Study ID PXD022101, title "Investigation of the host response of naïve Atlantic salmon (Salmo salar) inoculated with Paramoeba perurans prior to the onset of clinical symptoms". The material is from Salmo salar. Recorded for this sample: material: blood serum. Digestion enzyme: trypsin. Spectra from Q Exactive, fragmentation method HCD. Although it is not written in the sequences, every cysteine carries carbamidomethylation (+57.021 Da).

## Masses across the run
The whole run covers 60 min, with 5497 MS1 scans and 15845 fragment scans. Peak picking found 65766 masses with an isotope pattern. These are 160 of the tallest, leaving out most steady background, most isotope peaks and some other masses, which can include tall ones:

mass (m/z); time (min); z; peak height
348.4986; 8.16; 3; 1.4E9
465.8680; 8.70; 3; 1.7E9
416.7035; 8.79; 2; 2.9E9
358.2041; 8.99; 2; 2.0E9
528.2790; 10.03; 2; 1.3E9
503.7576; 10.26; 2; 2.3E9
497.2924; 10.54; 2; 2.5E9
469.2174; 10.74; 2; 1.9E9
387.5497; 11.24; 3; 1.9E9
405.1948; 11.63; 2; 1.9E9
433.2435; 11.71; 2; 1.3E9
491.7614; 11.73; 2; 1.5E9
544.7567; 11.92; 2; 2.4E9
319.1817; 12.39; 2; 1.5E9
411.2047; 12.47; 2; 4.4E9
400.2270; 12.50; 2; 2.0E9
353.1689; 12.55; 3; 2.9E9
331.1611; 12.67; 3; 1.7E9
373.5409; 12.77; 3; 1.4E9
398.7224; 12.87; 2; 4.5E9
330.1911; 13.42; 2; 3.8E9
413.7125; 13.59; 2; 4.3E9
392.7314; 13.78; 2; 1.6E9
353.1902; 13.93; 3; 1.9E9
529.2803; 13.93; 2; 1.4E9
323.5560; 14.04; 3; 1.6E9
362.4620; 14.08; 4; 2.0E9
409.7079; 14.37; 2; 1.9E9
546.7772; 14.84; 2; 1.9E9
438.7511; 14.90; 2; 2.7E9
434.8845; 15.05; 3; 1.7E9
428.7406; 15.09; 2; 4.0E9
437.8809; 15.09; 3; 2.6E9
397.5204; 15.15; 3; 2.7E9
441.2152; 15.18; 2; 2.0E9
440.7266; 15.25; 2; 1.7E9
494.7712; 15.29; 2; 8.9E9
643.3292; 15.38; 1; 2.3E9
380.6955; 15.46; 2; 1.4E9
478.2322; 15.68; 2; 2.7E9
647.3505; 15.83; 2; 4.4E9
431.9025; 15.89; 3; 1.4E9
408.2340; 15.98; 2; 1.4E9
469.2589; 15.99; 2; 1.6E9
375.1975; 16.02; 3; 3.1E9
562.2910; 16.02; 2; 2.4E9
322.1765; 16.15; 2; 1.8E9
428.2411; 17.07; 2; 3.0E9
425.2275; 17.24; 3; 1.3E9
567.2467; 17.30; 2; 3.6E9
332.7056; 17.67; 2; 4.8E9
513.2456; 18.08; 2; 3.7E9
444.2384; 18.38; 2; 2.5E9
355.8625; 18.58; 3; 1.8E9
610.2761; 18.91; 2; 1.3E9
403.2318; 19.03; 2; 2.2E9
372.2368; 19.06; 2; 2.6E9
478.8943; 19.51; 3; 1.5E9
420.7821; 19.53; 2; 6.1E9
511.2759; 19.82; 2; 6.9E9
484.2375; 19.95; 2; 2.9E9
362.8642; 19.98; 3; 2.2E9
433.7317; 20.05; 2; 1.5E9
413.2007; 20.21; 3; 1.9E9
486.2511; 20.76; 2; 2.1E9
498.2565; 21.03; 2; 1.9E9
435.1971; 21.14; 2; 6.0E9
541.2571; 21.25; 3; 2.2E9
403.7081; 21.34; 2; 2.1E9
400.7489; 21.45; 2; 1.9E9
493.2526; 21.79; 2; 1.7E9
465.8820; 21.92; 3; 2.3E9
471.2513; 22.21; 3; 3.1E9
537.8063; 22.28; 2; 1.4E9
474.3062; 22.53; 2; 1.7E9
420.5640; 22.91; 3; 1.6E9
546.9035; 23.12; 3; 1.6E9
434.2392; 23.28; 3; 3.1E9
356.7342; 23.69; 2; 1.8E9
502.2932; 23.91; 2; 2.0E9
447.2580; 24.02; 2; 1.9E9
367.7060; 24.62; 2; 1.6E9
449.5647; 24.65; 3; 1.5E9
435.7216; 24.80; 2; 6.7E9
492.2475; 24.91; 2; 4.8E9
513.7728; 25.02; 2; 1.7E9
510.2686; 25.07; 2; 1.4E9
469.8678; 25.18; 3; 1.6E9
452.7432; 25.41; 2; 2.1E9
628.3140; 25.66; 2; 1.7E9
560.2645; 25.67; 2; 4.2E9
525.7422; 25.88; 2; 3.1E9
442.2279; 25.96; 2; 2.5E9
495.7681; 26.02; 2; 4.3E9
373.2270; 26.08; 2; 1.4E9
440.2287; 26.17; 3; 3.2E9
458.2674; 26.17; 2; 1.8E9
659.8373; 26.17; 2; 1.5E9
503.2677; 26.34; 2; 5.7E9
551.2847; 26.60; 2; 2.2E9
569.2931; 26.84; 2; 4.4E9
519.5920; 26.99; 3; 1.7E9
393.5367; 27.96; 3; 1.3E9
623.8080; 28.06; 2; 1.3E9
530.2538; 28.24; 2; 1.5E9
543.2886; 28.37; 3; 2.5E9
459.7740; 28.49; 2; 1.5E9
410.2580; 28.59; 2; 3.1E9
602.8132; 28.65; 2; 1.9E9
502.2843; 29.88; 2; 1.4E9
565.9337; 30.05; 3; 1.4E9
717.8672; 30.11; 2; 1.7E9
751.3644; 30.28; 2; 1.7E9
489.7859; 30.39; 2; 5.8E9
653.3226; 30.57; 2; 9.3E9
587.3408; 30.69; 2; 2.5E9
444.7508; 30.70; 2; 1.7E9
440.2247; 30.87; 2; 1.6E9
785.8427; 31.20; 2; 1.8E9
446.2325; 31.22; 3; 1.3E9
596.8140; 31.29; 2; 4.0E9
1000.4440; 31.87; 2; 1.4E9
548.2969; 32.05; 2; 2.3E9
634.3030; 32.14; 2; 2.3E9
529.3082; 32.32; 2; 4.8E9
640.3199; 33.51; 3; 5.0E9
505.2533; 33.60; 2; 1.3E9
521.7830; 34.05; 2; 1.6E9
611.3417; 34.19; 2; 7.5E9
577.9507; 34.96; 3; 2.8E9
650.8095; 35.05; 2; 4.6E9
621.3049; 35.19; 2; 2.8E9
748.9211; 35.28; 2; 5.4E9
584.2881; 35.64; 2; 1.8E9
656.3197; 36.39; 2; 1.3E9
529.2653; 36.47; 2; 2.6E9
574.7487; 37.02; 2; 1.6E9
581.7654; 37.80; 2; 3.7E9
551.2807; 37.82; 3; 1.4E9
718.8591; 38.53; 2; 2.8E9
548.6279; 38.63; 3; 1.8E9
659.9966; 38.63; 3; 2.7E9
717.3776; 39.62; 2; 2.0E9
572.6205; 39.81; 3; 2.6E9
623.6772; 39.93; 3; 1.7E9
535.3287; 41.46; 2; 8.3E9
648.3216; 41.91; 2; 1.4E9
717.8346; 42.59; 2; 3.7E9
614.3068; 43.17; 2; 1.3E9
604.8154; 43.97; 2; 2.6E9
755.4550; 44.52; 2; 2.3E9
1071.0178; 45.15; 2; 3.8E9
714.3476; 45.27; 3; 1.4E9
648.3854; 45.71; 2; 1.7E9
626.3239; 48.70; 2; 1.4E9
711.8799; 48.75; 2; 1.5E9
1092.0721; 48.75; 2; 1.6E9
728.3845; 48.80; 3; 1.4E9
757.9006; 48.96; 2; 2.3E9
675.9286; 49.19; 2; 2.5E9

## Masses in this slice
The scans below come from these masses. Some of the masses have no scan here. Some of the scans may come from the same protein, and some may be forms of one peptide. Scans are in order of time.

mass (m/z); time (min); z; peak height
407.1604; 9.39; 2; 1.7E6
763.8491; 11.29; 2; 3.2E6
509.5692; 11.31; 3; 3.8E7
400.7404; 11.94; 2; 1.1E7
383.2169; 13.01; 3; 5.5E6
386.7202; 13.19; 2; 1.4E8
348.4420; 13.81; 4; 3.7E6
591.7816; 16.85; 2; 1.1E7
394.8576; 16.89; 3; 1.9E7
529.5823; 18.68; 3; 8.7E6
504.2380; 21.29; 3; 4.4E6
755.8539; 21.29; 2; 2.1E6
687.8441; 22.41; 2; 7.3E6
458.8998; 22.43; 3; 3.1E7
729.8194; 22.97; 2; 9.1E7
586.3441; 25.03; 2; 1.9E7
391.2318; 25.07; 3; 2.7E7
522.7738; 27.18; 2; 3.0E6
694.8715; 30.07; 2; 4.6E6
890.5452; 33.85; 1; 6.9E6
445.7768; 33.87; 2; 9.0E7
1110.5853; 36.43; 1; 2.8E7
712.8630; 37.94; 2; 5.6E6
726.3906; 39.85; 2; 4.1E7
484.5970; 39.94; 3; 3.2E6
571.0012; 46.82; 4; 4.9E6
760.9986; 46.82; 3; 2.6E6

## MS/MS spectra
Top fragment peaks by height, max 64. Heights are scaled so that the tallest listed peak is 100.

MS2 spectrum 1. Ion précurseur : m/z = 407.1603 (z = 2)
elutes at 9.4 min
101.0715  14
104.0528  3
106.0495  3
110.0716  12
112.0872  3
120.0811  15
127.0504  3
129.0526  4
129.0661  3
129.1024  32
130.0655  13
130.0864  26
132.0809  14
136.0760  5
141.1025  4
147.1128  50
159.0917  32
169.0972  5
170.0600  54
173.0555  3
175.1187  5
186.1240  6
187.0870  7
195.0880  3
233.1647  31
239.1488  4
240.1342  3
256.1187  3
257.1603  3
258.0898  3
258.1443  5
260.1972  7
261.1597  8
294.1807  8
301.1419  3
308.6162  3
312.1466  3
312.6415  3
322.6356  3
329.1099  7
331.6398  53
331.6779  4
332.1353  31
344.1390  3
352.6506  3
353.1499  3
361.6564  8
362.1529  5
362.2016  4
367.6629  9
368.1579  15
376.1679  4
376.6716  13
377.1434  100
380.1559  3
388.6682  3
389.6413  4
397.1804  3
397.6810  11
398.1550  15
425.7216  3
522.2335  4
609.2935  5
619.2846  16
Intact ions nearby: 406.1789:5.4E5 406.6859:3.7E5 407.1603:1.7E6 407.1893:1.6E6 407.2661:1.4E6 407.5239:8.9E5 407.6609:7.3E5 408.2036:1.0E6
Putative peptide: not identified

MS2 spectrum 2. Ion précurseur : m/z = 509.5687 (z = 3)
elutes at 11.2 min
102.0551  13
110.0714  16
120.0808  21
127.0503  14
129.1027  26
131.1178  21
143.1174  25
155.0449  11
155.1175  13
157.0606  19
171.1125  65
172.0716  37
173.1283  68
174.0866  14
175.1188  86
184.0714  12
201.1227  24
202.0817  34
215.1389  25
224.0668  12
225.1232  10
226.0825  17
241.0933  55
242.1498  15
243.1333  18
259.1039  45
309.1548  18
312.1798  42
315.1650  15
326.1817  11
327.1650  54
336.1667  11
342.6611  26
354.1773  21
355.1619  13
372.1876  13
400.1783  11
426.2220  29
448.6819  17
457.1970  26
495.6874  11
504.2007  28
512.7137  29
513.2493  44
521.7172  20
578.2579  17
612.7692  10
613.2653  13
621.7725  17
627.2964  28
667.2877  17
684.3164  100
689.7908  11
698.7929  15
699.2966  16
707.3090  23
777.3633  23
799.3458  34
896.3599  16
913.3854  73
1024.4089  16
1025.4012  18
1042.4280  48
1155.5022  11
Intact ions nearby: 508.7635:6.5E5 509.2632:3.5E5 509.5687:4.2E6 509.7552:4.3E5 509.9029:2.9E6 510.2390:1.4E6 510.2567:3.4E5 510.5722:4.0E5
Putative peptide: IGNSLENDGNSNHR (0.99)
Source protein: Uncharacterized protein isoform X1 (LOC106605344, A0A1S3RWS0)
Peak annotations: 102.06 = imm. E | 110.07 = imm. H | 143.12 = a(2) | 171.11 = b(2) | 172.07 = int GN | 173.13 = int SL-CO | 174.09 = int NS-CO | 175.12 = y(1) | 184.07 = int NS-H2O | 201.12 = int SL | 202.08 = int NS | 215.14 = int LE-CO | 225.12 = int LE-H2O | 241.09 = int GNS-H2O | 243.13 = int LE | 259.10 = int GNS | 312.18 = y(2) | 315.17 = int NSL | 342.66 = y(6)^2+ | 354.18 = b(4)-H2O | 355.16 = b(4)-NH3 | 372.19 = b(4) | 400.18 = y(7)^2+ | 426.22 = y(3) | 448.68 = y(8)-NH3^2+ | 457.20 = y(8)^2+ | 512.71 = y(9)-H2O^2+ | 513.25 = y(4) | 521.72 = y(9)^2+ | 578.26 = y(10)^2+ | 612.77 = y(11)-H2O^2+ | 613.27 = y(11)-NH3^2+ | 621.77 = y(11)^2+ | 627.30 = y(5) | 667.29 = y(6)-NH3 | 684.32 = y(6) | 698.79 = y(13)-NH3^2+ | 699.30 = y(13)-NH3^2+ iso1 | 707.31 = y(13)^2+ | 799.35 = y(7) | 896.36 = y(8)-NH3 | 913.39 = y(8) | 1024.41 = y(9)-H2O | 1025.40 = y(9)-NH3 | 1042.43 = y(9) | 1155.50 = y(10)

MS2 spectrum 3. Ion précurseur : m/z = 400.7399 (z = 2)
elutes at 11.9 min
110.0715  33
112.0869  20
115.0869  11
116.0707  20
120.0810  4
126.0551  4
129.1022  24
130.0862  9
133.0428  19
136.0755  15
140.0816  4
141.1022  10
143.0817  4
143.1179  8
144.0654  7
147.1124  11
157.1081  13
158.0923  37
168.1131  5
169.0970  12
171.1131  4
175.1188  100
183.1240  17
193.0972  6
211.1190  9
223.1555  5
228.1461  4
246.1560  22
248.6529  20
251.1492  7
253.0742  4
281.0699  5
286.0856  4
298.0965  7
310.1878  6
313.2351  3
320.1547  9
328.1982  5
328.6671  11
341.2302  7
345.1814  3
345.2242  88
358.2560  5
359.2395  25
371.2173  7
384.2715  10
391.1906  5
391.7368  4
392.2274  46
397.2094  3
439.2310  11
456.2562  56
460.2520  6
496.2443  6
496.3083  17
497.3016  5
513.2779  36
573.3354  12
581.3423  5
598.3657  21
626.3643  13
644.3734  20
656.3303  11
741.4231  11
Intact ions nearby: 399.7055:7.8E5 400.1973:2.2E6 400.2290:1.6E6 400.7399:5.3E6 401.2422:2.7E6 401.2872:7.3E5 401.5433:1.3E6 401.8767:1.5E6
Putative peptide: RAIDGIR (0.98)
Source protein: Uncharacterized protein isoform X1 (LOC106605344, A0A1S3RWS0)
Peak annotations: 112.09 = imm. R-NH3 | 143.12 = int GI-CO | 157.11 = y(1)-H2O | 158.09 = y(1)-NH3 | 171.11 = int GI | 175.12 = y(1) | 211.12 = b(2)-NH3 | 228.15 = b(2) | 313.24 = a(3) | 328.20 = y(3)-NH3 | 341.23 = b(3) | 345.22 = y(3) | 391.74 = prec-H2O^2+ | 392.23 = prec-NH3^2+ | 439.23 = b(4)-NH3 | 456.26 = b(4) | 460.25 = y(4) | 513.28 = b(5) | 573.34 = y(5) | 598.37 = a(6) | 626.36 = b(6) | 644.37 = y(6)

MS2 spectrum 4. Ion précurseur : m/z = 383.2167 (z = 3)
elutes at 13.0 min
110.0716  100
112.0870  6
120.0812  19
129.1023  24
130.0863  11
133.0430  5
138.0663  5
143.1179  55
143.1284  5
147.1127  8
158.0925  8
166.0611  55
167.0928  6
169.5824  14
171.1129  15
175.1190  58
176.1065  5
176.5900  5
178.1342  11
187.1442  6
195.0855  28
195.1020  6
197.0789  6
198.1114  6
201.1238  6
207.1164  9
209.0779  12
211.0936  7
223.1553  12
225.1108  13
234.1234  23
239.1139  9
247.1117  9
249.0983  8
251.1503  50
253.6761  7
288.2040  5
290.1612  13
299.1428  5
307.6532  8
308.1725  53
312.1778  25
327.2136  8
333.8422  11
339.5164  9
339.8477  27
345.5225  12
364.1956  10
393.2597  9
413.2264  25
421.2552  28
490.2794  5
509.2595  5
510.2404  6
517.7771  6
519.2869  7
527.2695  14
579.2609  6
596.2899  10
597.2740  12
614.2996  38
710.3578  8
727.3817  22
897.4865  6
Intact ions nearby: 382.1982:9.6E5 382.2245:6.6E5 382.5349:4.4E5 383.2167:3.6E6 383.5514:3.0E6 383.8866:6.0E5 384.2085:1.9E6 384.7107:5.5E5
Putative peptide: IHGILSNTHR (0.98)
Source protein: Plexin domain-containing protein 2 isoform X1 (LOC106578707, A0A1S3NDV5)
Peak annotations: 110.07 = imm. H | 112.09 = imm. R-NH3 | 143.12 = int GI-CO | 158.09 = y(1)-NH3 | 167.09 = int HG-CO | 171.11 = int GI | 175.12 = y(1) | 195.09 = int HG | 198.11 = y(3)-H2O^2+ | 201.12 = int LS | 207.12 = y(3)^2+ | 223.16 = a(2) | 239.11 = int TH | 251.15 = b(2) | 290.16 = b(3)-H2O | 299.14 = y(5)-NH3^2+ | 307.65 = y(5)^2+ | 308.17 = b(3) | 312.18 = y(2) | 345.52 = y(9)^3+ | 364.20 = y(6)^2+ | 393.26 = a(4) | 413.23 = y(3) | 421.26 = b(4) | 509.26 = y(4)-H2O | 510.24 = y(4)-NH3 | 517.78 = y(9)^2+ | 527.27 = y(4) | 596.29 = y(5)-H2O | 597.27 = y(5)-NH3 | 614.30 = y(5) | 710.36 = y(6)-NH3 | 727.38 = y(6) | 897.49 = y(8)

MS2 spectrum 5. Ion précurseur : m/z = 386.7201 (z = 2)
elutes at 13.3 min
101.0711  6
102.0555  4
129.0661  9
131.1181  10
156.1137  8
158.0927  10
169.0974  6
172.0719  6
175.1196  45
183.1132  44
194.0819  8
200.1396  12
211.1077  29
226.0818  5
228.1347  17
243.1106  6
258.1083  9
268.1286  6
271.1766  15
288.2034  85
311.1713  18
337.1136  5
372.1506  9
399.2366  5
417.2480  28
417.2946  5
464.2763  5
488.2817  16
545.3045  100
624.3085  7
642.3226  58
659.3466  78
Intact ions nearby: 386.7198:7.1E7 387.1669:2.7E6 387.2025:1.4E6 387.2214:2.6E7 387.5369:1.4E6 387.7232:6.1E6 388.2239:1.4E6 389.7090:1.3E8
Putative peptide: LNGAEIR (0.50) / INGAEIR (0.50)
Leucine and isoleucine cannot be told apart here.
Source protein: Uncharacterized protein isoform X1 (LOC106605344, A0A1S3RWS0)
Peak annotations, assuming the first: 101.07 = int GA-CO | 102.06 = imm. E | 129.07 = int GA | 158.09 = y(1)-NH3 | 172.07 = int NG | 175.12 = y(1) | 200.14 = a(2) | 211.11 = b(2)-NH3 | 228.13 = b(2) | 243.11 = int NGA | 258.11 = int GAE | 268.13 = b(3)-NH3 | 271.18 = y(2)-NH3 | 288.20 = y(2) | 372.15 = int NGAE | 399.24 = y(3)-H2O | 417.25 = y(3) | 488.28 = y(4) | 545.30 = y(5) | 642.32 = y(6)-NH3 | 659.35 = y(6)

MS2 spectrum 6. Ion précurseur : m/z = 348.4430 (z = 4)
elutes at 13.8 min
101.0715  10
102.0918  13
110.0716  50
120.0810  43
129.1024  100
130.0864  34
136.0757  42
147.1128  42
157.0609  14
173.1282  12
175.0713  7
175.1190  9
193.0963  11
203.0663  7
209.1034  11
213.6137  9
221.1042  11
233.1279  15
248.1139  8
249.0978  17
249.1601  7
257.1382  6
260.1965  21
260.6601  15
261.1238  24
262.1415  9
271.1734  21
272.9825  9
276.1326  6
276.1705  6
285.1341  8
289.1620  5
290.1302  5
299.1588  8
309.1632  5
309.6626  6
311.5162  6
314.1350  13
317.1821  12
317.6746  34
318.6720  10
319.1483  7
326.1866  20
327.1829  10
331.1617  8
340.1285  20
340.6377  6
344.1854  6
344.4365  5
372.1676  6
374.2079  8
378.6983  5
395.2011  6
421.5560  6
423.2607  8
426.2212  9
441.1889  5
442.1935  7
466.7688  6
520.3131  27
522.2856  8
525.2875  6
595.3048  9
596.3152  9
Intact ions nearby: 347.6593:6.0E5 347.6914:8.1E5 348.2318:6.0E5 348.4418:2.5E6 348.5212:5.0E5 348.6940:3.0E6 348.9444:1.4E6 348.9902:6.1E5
Putative peptide: KSDQHFKPYLK (0.99)
Source protein: LOW QUALITY PROTEIN: ectonucleotide pyrophosphatase/phosphodiesterase family member 2-like (LOC106597885, A0ABM3D1C0)
Peak annotations: 101.07 = imm. Q | 110.07 = imm. H | 120.08 = imm. F | 129.10 = y(1)-H2O | 130.09 = y(1)-NH3 | 136.08 = imm. Y | 147.11 = y(1) | 260.20 = y(2) | 260.66 = y(4)^2+ | 290.13 = b(5)-NH3^2+ | 311.52 = y(7)^3+ | 314.14 = b(3)-NH3 | 331.16 = b(3) | 344.19 = prec-NH3^4+ | 344.44 = prec-NH3^4+ iso1 | 374.21 = int PYL | 421.56 = y(10)^3+ | 423.26 = y(3) | 442.19 = b(4)-NH3 | 466.77 = y(7)^2+ | 520.31 = y(4) | 522.29 = y(8)-NH3^2+

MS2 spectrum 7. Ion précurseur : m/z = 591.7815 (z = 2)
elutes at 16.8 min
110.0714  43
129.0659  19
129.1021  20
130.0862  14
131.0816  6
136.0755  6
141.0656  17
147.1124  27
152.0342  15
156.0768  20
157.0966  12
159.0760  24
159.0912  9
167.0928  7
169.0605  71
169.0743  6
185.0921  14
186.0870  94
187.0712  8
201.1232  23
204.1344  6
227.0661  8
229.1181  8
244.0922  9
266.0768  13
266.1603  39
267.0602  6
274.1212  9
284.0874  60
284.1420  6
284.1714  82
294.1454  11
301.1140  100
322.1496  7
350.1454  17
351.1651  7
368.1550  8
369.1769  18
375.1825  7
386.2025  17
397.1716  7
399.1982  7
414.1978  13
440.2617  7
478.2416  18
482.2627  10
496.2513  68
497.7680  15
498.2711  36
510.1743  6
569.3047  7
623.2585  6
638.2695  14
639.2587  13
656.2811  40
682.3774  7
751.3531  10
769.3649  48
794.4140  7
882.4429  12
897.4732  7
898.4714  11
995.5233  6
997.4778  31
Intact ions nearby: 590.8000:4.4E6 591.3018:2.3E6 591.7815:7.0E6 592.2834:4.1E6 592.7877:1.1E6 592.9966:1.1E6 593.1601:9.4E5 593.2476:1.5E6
Putative peptide: GQDILCPDHK (0.99)
Source protein: Uncharacterized protein isoform X1 (LOC106605344, A0A1S3RWS0)
Peak annotations: 110.07 = imm. H | 129.10 = y(1)-H2O | 130.09 = y(1)-NH3 | 147.11 = y(1) | 169.06 = b(2)-NH3 | 186.09 = b(2) | 201.12 = int DI-CO | 229.12 = int DI | 244.09 = int QD | 266.16 = y(2)-H2O | 274.12 = int LC | 284.09 = b(3)-NH3 | 284.17 = y(2) | 301.11 = b(3) | 350.15 = int PDH | 386.20 = a(4) | 397.17 = b(4)-NH3 | 399.20 = y(3) | 414.20 = b(4) | 478.24 = y(4)-H2O | 496.25 = y(4) | 510.17 = int CPDH | 638.27 = y(5)-H2O | 639.26 = y(5)-NH3 | 656.28 = y(5) | 751.35 = y(6)-H2O | 769.36 = y(6) | 882.44 = y(7) | 997.48 = y(8)

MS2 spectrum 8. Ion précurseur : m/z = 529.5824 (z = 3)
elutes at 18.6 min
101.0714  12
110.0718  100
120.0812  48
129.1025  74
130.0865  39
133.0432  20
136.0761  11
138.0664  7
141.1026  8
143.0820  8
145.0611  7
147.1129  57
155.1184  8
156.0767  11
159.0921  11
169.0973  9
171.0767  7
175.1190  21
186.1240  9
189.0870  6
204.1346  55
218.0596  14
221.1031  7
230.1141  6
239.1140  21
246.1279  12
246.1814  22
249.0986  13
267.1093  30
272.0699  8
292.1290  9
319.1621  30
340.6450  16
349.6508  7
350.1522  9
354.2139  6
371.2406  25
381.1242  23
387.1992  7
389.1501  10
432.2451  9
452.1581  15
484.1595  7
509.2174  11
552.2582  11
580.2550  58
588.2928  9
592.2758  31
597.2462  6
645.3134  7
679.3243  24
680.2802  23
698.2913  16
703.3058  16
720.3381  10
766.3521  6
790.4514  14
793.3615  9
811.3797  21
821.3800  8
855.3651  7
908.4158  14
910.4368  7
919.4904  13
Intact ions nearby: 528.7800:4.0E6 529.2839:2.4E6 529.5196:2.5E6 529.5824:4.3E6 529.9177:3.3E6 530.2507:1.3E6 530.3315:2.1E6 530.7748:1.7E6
Putative peptide: KCGYAVSTQCIDGK (0.99)
Source protein: Beta-2-glycoprotein 1 (LOC106564885, A0A1S3L7B6)
Peak annotations: 101.07 = imm. Q | 129.10 = y(1)-H2O | 130.09 = y(1)-NH3 | 133.04 = imm. C(cam) | 136.08 = imm. Y | 147.11 = y(1) | 186.12 = y(2)-H2O | 204.13 = y(2) | 292.13 = int GYA | 319.16 = y(3) | 381.12 = int CGY | 389.15 = int CID | 432.25 = y(4) | 452.16 = int CGYA | 509.22 = b(4) | 552.26 = a(5) | 580.26 = b(5) | 592.28 = y(5) | 679.32 = b(6) | 703.31 = y(6)-NH3 | 720.34 = y(6) | 766.35 = b(7) | 821.38 = y(7) | 908.42 = y(8)
Probable co-eluting peptide: HEGCLTLVK (2+), giving 246.18 = y(2) | 267.11 = b(2) | 484.16 = b(4) | 597.25 = b(5) | 698.29 = b(6) | 790.45 = y(7) | 811.38 = b(7) | 919.49 = y(8)

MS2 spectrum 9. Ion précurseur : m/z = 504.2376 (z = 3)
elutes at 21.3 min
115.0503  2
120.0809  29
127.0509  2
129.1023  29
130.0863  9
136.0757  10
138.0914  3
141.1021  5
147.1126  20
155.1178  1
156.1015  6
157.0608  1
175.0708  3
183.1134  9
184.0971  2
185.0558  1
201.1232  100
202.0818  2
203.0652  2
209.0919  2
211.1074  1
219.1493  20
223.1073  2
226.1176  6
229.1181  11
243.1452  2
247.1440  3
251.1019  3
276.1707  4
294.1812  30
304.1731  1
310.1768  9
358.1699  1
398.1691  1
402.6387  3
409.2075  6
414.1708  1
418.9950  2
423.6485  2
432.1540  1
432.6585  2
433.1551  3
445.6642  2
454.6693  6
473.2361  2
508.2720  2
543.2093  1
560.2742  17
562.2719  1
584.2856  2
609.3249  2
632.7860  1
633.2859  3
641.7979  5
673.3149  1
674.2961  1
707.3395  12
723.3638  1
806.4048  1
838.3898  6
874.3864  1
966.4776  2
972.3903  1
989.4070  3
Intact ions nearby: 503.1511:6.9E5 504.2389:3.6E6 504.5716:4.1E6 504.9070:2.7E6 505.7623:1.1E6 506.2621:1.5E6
Putative peptide: DLDSNKDNTVDFK (0.99)
Source protein: Protein S100 (LOC106588176, A0A1S3PXD9)
Peak annotations: 120.08 = imm. F | 129.10 = y(1)-H2O | 130.09 = y(1)-NH3 | 147.11 = y(1) | 175.07 = int DS-CO | 185.06 = int DS-H2O | 201.12 = a(2) | 202.08 = int SN | 203.07 = int DS | 211.11 = b(2)-H2O | 229.12 = b(2) | 243.15 = int NK | 276.17 = y(2)-H2O | 294.18 = y(2) | 358.17 = int NKD | 409.21 = y(3) | 508.27 = y(4) | 584.29 = y(10)^2+ | 609.32 = y(5) | 632.79 = y(11)-H2O^2+ | 633.29 = y(11)-NH3^2+ | 641.80 = y(11)^2+ | 673.31 = b(6) | 723.36 = y(6) | 838.39 = y(7) | 966.48 = y(8)

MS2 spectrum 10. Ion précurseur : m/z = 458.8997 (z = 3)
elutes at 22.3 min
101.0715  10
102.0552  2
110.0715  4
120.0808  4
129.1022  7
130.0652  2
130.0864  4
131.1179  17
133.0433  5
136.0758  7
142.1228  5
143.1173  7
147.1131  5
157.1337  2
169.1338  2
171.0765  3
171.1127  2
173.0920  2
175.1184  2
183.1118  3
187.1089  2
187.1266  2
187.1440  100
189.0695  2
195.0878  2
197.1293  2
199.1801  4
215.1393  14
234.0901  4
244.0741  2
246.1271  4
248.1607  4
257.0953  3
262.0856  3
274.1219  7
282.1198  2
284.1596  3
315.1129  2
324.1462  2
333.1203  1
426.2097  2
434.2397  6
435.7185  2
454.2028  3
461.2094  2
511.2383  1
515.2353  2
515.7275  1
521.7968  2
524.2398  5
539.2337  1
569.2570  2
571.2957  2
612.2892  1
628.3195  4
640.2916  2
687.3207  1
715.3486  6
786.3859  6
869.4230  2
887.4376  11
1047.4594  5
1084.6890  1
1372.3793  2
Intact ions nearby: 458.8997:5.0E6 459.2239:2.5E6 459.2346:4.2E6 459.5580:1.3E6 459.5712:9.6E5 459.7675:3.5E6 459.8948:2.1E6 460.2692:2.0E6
Putative peptide: TIICTASGHWTK (0.99)
Source protein: Beta-2-glycoprotein 1 (LOC106564885, A0A1S3L7B6)
Peak annotations: 110.07 = imm. H | 129.10 = y(1)-H2O | 130.09 = y(1)-NH3 | 133.04 = imm. C(cam) | 147.11 = y(1) | 173.09 = int TA | 187.14 = a(2) | 195.09 = int GH | 197.13 = b(2)-H2O | 215.14 = b(2) | 234.09 = int CT-CO | 244.07 = int CT-H2O | 246.13 = int IC-CO | 248.16 = y(2) | 262.09 = int CT | 274.12 = int IC | 282.12 = int SGH | 315.11 = int CTA-H2O | 324.15 = int HW | 333.12 = int CTA | 434.24 = y(3) | 515.24 = y(9)-H2O^2+ | 515.73 = y(9)-NH3^2+ | 524.24 = y(9)^2+ | 571.30 = y(4) | 628.32 = y(5) | 715.35 = y(6) | 786.39 = y(7) | 869.42 = y(8)-H2O | 887.44 = y(8) | 1047.46 = y(9)

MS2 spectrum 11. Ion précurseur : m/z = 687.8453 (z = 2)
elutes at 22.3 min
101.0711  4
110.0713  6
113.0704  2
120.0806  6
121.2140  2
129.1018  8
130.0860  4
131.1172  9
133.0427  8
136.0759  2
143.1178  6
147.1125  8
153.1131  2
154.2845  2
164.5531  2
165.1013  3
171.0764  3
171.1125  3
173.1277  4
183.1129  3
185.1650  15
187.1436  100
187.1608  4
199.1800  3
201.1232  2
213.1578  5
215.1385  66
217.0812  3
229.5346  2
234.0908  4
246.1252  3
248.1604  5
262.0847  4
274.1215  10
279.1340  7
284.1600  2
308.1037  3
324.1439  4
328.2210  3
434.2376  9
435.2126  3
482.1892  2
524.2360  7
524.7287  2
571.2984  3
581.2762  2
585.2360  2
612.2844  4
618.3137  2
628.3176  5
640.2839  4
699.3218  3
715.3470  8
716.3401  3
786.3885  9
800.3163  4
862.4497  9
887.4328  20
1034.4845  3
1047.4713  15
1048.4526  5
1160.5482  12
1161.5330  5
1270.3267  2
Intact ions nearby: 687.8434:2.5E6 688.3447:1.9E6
The same neutral mass as scan 10, in a different charge state and at about the same time. Shared peaks include scan 10's y(3), y(4), y(5), y(6), y(7), y(8), y(9) and y(9)^2+.
Putative peptide: TIICTASGHWTK (0.99)
Source protein: Beta-2-glycoprotein 1 (LOC106564885, A0A1S3L7B6)
Peak annotations: 110.07 = imm. H | 129.10 = y(1)-H2O | 130.09 = y(1)-NH3 | 133.04 = imm. C(cam) | 147.11 = y(1) | 187.14 = a(2) | 215.14 = b(2) | 234.09 = int CT-CO | 246.13 = int IC-CO | 248.16 = y(2) | 262.08 = int CT | 274.12 = int IC | 324.14 = int HW | 328.22 = b(3) | 434.24 = y(3) | 435.21 = y(8)-H2O^2+ | 524.24 = y(9)^2+ | 571.30 = y(4) | 628.32 = y(5) | 715.35 = y(6) | 786.39 = y(7) | 887.43 = y(8) | 1047.47 = y(9) | 1160.55 = y(10)

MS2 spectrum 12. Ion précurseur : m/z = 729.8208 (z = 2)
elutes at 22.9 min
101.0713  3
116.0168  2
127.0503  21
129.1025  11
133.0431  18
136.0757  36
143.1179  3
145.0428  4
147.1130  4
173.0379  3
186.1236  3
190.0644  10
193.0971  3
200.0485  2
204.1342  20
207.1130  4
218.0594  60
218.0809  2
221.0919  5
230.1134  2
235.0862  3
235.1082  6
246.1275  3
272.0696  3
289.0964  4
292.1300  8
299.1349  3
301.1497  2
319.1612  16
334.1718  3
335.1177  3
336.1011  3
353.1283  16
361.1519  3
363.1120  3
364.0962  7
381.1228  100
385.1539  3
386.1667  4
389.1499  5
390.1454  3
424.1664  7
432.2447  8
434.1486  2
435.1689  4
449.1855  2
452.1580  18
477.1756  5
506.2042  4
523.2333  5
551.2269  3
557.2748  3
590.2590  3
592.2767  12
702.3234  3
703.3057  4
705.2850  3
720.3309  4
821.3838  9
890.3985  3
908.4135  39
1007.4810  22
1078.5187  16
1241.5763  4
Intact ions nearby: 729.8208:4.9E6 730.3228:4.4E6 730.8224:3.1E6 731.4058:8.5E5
Compared with scan 8, the neutral mass is about 128.10 Da lighter. Shared peaks include scan 8's y(1), y(2), y(3), y(4), y(5), y(6), y(7) and y(8). Moved by the same mass: that scan's b(4) to 381.12 (b(3) here), b(5) to 452.16 (b(4) here), b(6) to 551.23 (b(5) here).
Putative peptide: CGYAVSTQCIDGK (0.99)
Source protein: Beta-2-glycoprotein 1 (LOC106564885, A0A1S3L7B6)
Peak annotations: 101.07 = imm. Q | 129.10 = y(1)-H2O | 133.04 = a(1) | 136.08 = imm. Y | 147.11 = y(1) | 186.12 = y(2)-H2O | 190.06 = a(2) | 193.10 = int GY-CO | 200.05 = b(2)-H2O | 204.13 = y(2) | 207.11 = int YA-CO | 218.06 = b(2) | 221.09 = int GY | 230.11 = int TQ | 235.11 = int YA | 289.10 = int QC | 292.13 = int GYA | 301.15 = y(3)-H2O | 319.16 = y(3) | 353.13 = a(3) | 363.11 = b(3)-H2O | 381.12 = b(3) | 389.15 = int CID | 390.15 = int TQC | 424.17 = a(4) | 432.24 = y(4) | 434.15 = b(4)-H2O | 452.16 = b(4) | 477.18 = int STQC | 523.23 = a(5) | 551.23 = b(5) | 592.28 = y(5) | 702.32 = y(6)-H2O | 703.31 = y(6)-NH3 | 720.33 = y(6) | 821.38 = y(7) | 890.40 = y(8)-H2O | 908.41 = y(8) | 1007.48 = y(9) | 1078.52 = y(10) | 1241.58 = y(11)

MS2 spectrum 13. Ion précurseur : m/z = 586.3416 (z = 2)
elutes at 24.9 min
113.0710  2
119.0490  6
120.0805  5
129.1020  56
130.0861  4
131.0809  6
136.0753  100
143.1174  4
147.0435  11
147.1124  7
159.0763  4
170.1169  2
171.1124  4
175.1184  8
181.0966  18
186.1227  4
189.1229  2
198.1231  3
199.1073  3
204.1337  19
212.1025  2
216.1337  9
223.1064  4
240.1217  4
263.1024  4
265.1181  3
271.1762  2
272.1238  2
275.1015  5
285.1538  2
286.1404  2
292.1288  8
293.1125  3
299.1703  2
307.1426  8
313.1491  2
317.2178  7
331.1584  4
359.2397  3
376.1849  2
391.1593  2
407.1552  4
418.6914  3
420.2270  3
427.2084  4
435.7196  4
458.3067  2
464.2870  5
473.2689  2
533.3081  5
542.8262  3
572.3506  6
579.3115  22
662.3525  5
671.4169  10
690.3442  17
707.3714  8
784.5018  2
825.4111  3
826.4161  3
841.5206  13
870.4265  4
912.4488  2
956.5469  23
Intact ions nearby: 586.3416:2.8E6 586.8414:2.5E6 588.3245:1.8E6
Putative peptide: SKDGLVNVALR (0.99)
Source protein: Uncharacterized protein isoform X1 (LOC106605344, A0A1S3RWS0)
Peak annotations: 175.12 = y(1) | 198.12 = b(2)-H2O | 199.11 = b(2)-NH3 | 216.13 = b(2) | 271.18 = y(2)-NH3 | 313.15 = b(3)-H2O | 331.16 = b(3) | 359.24 = y(3) | 458.31 = y(4) | 542.83 = y(10)^2+ | 572.35 = y(5) | 671.42 = y(6) | 784.50 = y(7) | 841.52 = y(8) | 956.55 = y(9)

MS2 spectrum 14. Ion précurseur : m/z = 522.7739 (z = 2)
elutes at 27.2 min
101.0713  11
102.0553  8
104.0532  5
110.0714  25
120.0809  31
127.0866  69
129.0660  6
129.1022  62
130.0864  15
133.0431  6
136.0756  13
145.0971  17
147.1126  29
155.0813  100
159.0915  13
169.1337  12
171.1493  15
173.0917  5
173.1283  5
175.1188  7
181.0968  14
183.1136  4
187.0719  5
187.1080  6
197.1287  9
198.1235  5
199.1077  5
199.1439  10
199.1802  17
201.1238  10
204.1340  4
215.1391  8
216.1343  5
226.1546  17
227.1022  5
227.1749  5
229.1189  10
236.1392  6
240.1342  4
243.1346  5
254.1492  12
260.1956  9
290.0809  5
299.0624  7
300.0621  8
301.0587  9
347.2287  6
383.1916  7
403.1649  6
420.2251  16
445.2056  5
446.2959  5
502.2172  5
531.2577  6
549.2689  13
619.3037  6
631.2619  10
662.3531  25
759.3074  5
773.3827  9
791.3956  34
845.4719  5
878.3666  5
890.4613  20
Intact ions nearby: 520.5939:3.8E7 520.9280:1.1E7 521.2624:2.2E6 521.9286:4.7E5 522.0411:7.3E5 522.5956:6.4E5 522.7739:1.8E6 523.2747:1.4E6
Putative peptide: GPVEIECLK (0.99)
Source protein: Beta-2-glycoprotein 1 (LOC106564885, A0A1S3L7B6)
Peak annotations: 102.06 = imm. E | 127.09 = a(2) | 129.10 = y(1)-H2O | 130.09 = y(1)-NH3 | 133.04 = imm. C(cam) | 147.11 = y(1) | 155.08 = b(2) | 169.13 = int PV-CO | 197.13 = int PV | 201.12 = int VE-CO | 215.14 = int EI-CO | 226.15 = a(3) | 229.12 = int VE | 236.14 = b(3)-H2O | 243.13 = int EI | 254.15 = b(3) | 260.20 = y(2) | 290.08 = int EC | 383.19 = b(4) | 403.16 = int IEC | 420.23 = y(3) | 531.26 = y(4)-H2O | 549.27 = y(4) | 662.35 = y(5) | 773.38 = y(6)-H2O | 791.40 = y(6) | 890.46 = y(7)

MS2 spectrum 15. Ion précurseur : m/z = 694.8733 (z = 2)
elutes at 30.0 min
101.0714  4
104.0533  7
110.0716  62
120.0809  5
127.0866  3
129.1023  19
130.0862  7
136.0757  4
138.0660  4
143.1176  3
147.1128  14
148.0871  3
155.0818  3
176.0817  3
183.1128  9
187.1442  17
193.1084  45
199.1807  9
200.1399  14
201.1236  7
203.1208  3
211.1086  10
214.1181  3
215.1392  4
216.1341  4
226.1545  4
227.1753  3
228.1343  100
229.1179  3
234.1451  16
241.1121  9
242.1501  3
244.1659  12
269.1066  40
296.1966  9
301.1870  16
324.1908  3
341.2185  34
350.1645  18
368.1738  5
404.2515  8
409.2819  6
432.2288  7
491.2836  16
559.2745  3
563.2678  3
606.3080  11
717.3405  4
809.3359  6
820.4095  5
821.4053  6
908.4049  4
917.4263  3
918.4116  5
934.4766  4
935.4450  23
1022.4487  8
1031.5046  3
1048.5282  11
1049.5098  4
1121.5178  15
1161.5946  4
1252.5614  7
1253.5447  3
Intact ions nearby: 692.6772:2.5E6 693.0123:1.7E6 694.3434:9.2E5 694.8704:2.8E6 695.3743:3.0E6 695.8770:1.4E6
Putative peptide: QVLSYDPVVGSPK (0.35)
Source protein: Cullin-5 (LOC106567583, A0A1S3LNM0), if the peptide is right
Peak annotations: 101.07 = a(1) | 129.10 = y(1)-H2O | 130.09 = y(1)-NH3 | 136.08 = imm. Y | 147.11 = y(1) | 200.14 = a(2) | 211.11 = b(2)-NH3 | 226.15 = y(2)-H2O | 228.13 = b(2) | 244.17 = y(2) | 296.20 = int PVV | 324.19 = b(3)-NH3 | 341.22 = b(3) | 1031.50 = y(10)-NH3 | 1048.53 = y(10)
Probable co-eluting peptide: HMVNVDMMMGPK (2+), giving 269.11 = b(2) | 301.19 = y(3) | 368.17 = b(3) | 432.23 = y(4) | 563.27 = y(5) | 809.34 = y(7) | 908.40 = y(8) | 1022.45 = y(9) | 1121.52 = y(10) | 1252.56 = y(11)

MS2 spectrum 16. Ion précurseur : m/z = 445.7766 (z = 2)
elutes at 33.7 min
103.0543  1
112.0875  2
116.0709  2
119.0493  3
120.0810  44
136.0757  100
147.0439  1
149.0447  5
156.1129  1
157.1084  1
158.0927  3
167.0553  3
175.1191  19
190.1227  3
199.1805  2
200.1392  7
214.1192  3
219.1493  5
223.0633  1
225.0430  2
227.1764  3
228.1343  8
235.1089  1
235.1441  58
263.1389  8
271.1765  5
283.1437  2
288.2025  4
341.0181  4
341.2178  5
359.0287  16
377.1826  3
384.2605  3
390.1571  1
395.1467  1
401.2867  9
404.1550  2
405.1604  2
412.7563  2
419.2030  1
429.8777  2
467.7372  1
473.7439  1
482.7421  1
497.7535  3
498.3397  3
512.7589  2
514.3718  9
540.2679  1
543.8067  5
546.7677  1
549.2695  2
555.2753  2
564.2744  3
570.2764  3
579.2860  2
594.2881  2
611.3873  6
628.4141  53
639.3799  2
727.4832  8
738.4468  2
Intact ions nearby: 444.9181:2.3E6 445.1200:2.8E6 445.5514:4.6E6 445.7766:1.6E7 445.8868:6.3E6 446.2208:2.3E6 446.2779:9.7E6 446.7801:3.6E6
Putative peptide: YVNILLR (0.99)
Source protein: Uncharacterized protein isoform X1 (LOC106605344, A0A1S3RWS0)
Peak annotations: 112.09 = imm. R-NH3 | 136.08 = imm. Y | 157.11 = y(1)-H2O | 158.09 = y(1)-NH3 | 175.12 = y(1) | 199.18 = int IL-CO | 200.14 = int NI-CO | 214.12 = int VN | 227.18 = int IL | 228.13 = int NI | 235.14 = a(2) | 263.14 = b(2) | 271.18 = y(2)-NH3 | 288.20 = y(2) | 341.22 = int NIL | 377.18 = b(3) | 384.26 = y(3)-NH3 | 401.29 = y(3) | 514.37 = y(4) | 611.39 = y(5)-NH3 | 628.41 = y(5) | 727.48 = y(6)

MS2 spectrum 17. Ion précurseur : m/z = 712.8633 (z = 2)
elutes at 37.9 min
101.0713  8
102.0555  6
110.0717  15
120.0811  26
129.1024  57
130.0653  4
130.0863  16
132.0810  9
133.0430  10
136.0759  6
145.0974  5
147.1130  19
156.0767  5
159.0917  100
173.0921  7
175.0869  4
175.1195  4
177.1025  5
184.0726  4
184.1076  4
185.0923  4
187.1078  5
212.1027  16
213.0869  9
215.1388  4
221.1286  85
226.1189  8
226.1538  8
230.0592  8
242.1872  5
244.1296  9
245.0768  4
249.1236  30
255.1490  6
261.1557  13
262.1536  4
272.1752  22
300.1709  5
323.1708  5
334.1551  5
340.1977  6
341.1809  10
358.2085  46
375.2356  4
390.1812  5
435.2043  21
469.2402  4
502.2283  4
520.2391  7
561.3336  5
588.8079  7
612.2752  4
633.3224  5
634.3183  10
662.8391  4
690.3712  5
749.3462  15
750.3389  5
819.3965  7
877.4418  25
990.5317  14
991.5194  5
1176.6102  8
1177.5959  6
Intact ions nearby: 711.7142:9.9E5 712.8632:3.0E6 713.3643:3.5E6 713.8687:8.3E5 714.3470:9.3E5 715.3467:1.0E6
Putative peptide: TFWIKDFEPNK (0.99)
Source protein: Beta-2-glycoprotein 1 (LOC106564885, A0A1S3L7B6)
Peak annotations: 102.06 = imm. E | 120.08 = imm. F | 129.10 = y(1)-H2O | 130.09 = y(1)-NH3 | 147.11 = y(1) | 159.09 = imm. W | 184.11 = int PN-CO | 212.10 = int PN | 221.13 = a(2) | 242.19 = int IK | 244.13 = y(2)-NH3 | 249.12 = b(2) | 261.16 = y(2) | 272.18 = int WI-CO | 300.17 = int WI | 334.16 = int FW | 340.20 = y(3)-H2O | 341.18 = y(3)-NH3 | 358.21 = y(3) | 435.20 = b(3) | 469.24 = y(4)-H2O | 520.24 = int KDFE | 588.81 = y(9)^2+ | 634.32 = y(5) | 749.35 = y(6) | 877.44 = y(7) | 990.53 = y(8) | 1176.61 = y(9)

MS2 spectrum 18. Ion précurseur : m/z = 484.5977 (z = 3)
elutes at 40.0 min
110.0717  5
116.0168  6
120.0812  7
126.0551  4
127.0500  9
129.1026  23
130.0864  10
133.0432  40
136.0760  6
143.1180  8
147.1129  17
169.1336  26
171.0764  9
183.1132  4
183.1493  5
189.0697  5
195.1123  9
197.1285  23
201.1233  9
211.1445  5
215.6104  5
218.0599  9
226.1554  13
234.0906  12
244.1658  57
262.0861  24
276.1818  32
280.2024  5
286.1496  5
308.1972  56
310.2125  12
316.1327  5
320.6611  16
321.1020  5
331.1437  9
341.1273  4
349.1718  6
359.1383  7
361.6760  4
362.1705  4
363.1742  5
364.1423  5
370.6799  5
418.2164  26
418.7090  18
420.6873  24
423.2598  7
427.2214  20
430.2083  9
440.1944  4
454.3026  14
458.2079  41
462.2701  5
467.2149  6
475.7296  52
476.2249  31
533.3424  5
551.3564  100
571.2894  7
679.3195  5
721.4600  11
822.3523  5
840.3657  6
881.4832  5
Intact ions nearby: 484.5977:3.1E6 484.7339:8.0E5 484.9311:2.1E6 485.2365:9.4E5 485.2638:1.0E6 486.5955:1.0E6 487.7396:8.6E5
Putative peptide: CTPVICGLPPIPK (0.99)
Source protein: Beta-2-glycoprotein 1 (LOC106564885, A0A1S3L7B6)
Peak annotations: 129.10 = y(1)-H2O | 130.09 = y(1)-NH3 | 133.04 = a(1) | 147.11 = y(1) | 169.13 = int PV-CO | 183.15 = int LP-CO | 195.11 = int PP | 197.13 = int PV | 211.14 = int LP | 218.06 = int CG | 226.16 = y(2)-H2O | 234.09 = a(2) | 244.17 = y(2) | 262.09 = b(2) | 276.18 = y(5)^2+ | 308.20 = int LPP | 310.21 = int PVI | 331.14 = a(3) | 341.13 = b(3)-H2O | 359.14 = b(3) | 440.19 = b(4)-H2O | 454.30 = y(4) | 458.21 = b(4) | 551.36 = y(5) | 571.29 = b(5) | 721.46 = y(7)

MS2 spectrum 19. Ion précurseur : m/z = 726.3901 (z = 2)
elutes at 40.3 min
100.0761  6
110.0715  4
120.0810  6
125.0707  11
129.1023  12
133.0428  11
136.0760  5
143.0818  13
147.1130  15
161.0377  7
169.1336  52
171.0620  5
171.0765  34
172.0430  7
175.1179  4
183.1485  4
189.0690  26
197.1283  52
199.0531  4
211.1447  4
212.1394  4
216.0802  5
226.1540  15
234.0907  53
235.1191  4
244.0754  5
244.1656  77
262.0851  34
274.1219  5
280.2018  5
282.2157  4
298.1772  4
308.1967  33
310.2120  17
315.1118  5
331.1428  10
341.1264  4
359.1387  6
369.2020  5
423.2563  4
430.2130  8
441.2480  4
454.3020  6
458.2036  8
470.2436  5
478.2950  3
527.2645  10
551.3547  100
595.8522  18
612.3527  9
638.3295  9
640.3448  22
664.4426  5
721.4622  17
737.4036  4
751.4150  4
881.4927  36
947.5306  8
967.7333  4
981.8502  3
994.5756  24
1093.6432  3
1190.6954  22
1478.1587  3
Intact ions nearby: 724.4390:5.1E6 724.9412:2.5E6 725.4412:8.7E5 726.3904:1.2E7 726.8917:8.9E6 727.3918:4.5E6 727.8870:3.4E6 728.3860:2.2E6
The same neutral mass as scan 18, in a different charge state and at about the same time. Shared peaks include that scan's b(2), b(3), b(4), y(1), y(2), y(4), y(5) and y(7).
Putative peptide: CTPVICGLPPIPK (0.99)
Source protein: Beta-2-glycoprotein 1 (LOC106564885, A0A1S3L7B6)
Peak annotations: 129.10 = y(1)-H2O | 133.04 = a(1) | 147.11 = y(1) | 169.13 = int PV-CO | 183.15 = int LP-CO | 197.13 = int PV | 211.14 = int LP | 226.15 = y(2)-H2O | 234.09 = a(2) | 244.08 = b(2)-H2O | 244.17 = y(2) | 262.09 = b(2) | 274.12 = int IC | 298.18 = int TPV | 308.20 = int LPP | 310.21 = int PVI | 331.14 = a(3) | 341.13 = b(3)-H2O | 359.14 = b(3) | 430.21 = a(4) | 441.25 = y(8)^2+ | 454.30 = y(4) | 458.20 = b(4) | 470.24 = int PVIC | 527.26 = int PVICG | 551.35 = y(5) | 595.85 = y(11)^2+ | 640.34 = int PVICGL | 664.44 = y(6) | 721.46 = y(7) | 881.49 = y(8) | 994.58 = y(9) | 1093.64 = y(10) | 1190.70 = y(11)

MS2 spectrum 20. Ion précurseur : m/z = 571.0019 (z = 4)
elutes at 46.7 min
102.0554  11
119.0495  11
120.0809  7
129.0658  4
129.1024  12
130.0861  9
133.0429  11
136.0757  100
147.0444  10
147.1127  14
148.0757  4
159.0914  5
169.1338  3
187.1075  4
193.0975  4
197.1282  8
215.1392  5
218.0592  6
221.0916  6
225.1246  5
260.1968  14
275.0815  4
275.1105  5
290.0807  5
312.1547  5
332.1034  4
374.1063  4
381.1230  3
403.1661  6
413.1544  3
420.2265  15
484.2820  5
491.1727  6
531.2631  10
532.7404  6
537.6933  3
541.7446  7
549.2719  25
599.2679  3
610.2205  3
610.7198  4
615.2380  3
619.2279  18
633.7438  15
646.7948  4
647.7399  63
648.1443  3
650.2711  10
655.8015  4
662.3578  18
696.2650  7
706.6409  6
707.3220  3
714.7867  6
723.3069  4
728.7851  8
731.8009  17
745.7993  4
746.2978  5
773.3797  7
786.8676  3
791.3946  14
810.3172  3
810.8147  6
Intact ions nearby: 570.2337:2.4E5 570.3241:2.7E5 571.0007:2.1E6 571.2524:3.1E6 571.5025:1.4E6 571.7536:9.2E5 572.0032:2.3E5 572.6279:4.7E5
Relative to scan 14, this peptide measures about 1236.45 Da heavier. Recurring here: scan 14's y(1), y(2), y(3), y(4), y(5) and y(6).
Putative peptide: YGCNVDYVLDGPVEIECLK with a calcium ion in place of two protons (+37.947 Da) (unlocalised) (0.90)
Source protein: Beta-2-glycoprotein 1 (LOC106564885, A0A1S3L7B6)
Peak annotations: 102.06 = imm. E | 129.10 = y(1)-H2O | 130.09 = y(1)-NH3 | 133.04 = imm. C(cam) | 136.08 = imm. Y | 147.11 = y(1) | 169.13 = int PV-CO | 193.10 = a(2) | 197.13 = int PV | 218.06 = int GC | 221.09 = b(2) | 260.20 = y(2) | 275.08 = int CN | 290.08 = int EC | 332.10 = int GCN | 381.12 = b(3) | 403.17 = int IEC | 420.23 = y(3) | 531.26 = y(4)-H2O | 549.27 = y(4) | 646.79 = y(11)-H2O^2+ | 655.80 = y(11)^2+ | 662.36 = y(5) | 773.38 = y(6)-H2O | 786.87 = y(13)^2+ | 791.39 = y(6)

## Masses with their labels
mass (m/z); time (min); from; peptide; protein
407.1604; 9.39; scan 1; unlabelled; -
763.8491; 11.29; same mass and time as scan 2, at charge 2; IGNSLENDGNSNHR; Uncharacterized protein isoform X1 (A0A1S3RWS0)
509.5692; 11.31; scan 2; IGNSLENDGNSNHR; Uncharacterized protein isoform X1 (A0A1S3RWS0)
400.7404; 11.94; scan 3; RAIDGIR; Uncharacterized protein isoform X1 (A0A1S3RWS0)
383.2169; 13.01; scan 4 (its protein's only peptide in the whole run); IHGILSNTHR; Plexin domain-containing protein 2 isoform X1 (A0A1S3NDV5) (rests on one peptide)
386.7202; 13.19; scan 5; LNGAEIR (I or L uncertain); Uncharacterized protein isoform X1 (A0A1S3RWS0)
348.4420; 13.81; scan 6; KSDQHFKPYLK; LOW QUALITY PROTEIN: ectonucleotide pyrophosphatase/phosphodiesterase family member 2-like (A0ABM3D1C0)
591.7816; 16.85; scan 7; GQDILCPDHK; Uncharacterized protein isoform X1 (A0A1S3RWS0)
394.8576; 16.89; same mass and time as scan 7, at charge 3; GQDILCPDHK; Uncharacterized protein isoform X1 (A0A1S3RWS0)
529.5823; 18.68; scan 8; KCGYAVSTQCIDGK; Beta-2-glycoprotein 1 (A0A1S3L7B6)
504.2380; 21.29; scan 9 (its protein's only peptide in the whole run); DLDSNKDNTVDFK; Protein S100 (A0A1S3PXD9) (rests on one peptide)
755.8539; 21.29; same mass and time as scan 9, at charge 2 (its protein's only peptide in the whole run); DLDSNKDNTVDFK; Protein S100 (A0A1S3PXD9) (rests on one peptide)
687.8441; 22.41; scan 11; TIICTASGHWTK; Beta-2-glycoprotein 1 (A0A1S3L7B6)
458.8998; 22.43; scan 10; TIICTASGHWTK; Beta-2-glycoprotein 1 (A0A1S3L7B6)
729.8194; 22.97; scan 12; CGYAVSTQCIDGK; Beta-2-glycoprotein 1 (A0A1S3L7B6)
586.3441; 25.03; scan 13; SKDGLVNVALR; Uncharacterized protein isoform X1 (A0A1S3RWS0)
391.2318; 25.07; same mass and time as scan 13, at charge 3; SKDGLVNVALR; Uncharacterized protein isoform X1 (A0A1S3RWS0)
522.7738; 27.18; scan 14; GPVEIECLK; Beta-2-glycoprotein 1 (A0A1S3L7B6)
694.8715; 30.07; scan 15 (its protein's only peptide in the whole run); QVLSYDPVVGSPK (only a guess); Cullin-5 (A0A1S3LNM0), if the peptide is right (rests on one peptide)
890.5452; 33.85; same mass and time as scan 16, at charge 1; YVNILLR; Uncharacterized protein isoform X1 (A0A1S3RWS0)
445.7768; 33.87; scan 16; YVNILLR; Uncharacterized protein isoform X1 (A0A1S3RWS0)
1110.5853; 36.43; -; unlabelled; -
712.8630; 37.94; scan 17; TFWIKDFEPNK; Beta-2-glycoprotein 1 (A0A1S3L7B6)
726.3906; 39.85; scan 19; CTPVICGLPPIPK; Beta-2-glycoprotein 1 (A0A1S3L7B6)
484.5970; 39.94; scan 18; CTPVICGLPPIPK; Beta-2-glycoprotein 1 (A0A1S3L7B6)
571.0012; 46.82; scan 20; YGCNVDYVLDGPVEIECLK plus a calcium ion in place of two protons (+37.947 Da), site not determined; Beta-2-glycoprotein 1 (A0A1S3L7B6)
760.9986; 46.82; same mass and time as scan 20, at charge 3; YGCNVDYVLDGPVEIECLK, carrying a calcium ion in place of two protons (+37.947 Da) at an undetermined site; Beta-2-glycoprotein 1 (A0A1S3L7B6)

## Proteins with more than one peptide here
- Scans 2, 3, 5, 7, 13 and 16: 6 peptides of Uncharacterized protein isoform X1 (LOC106605344, A0A1S3RWS0). These scans cover residues 19-29, 45-51, 96-116, 346-355 and 477-483 of its 530 residues.
- Scans 8, 10, 11, 12, 14, 17, 18, 19 and 20: 7 peptides of Beta-2-glycoprotein 1 (LOC106564885, A0A1S3L7B6). These scans cover residues 65-76, 139-151, 234-252, 281-291 and 308-321 of its 351 residues.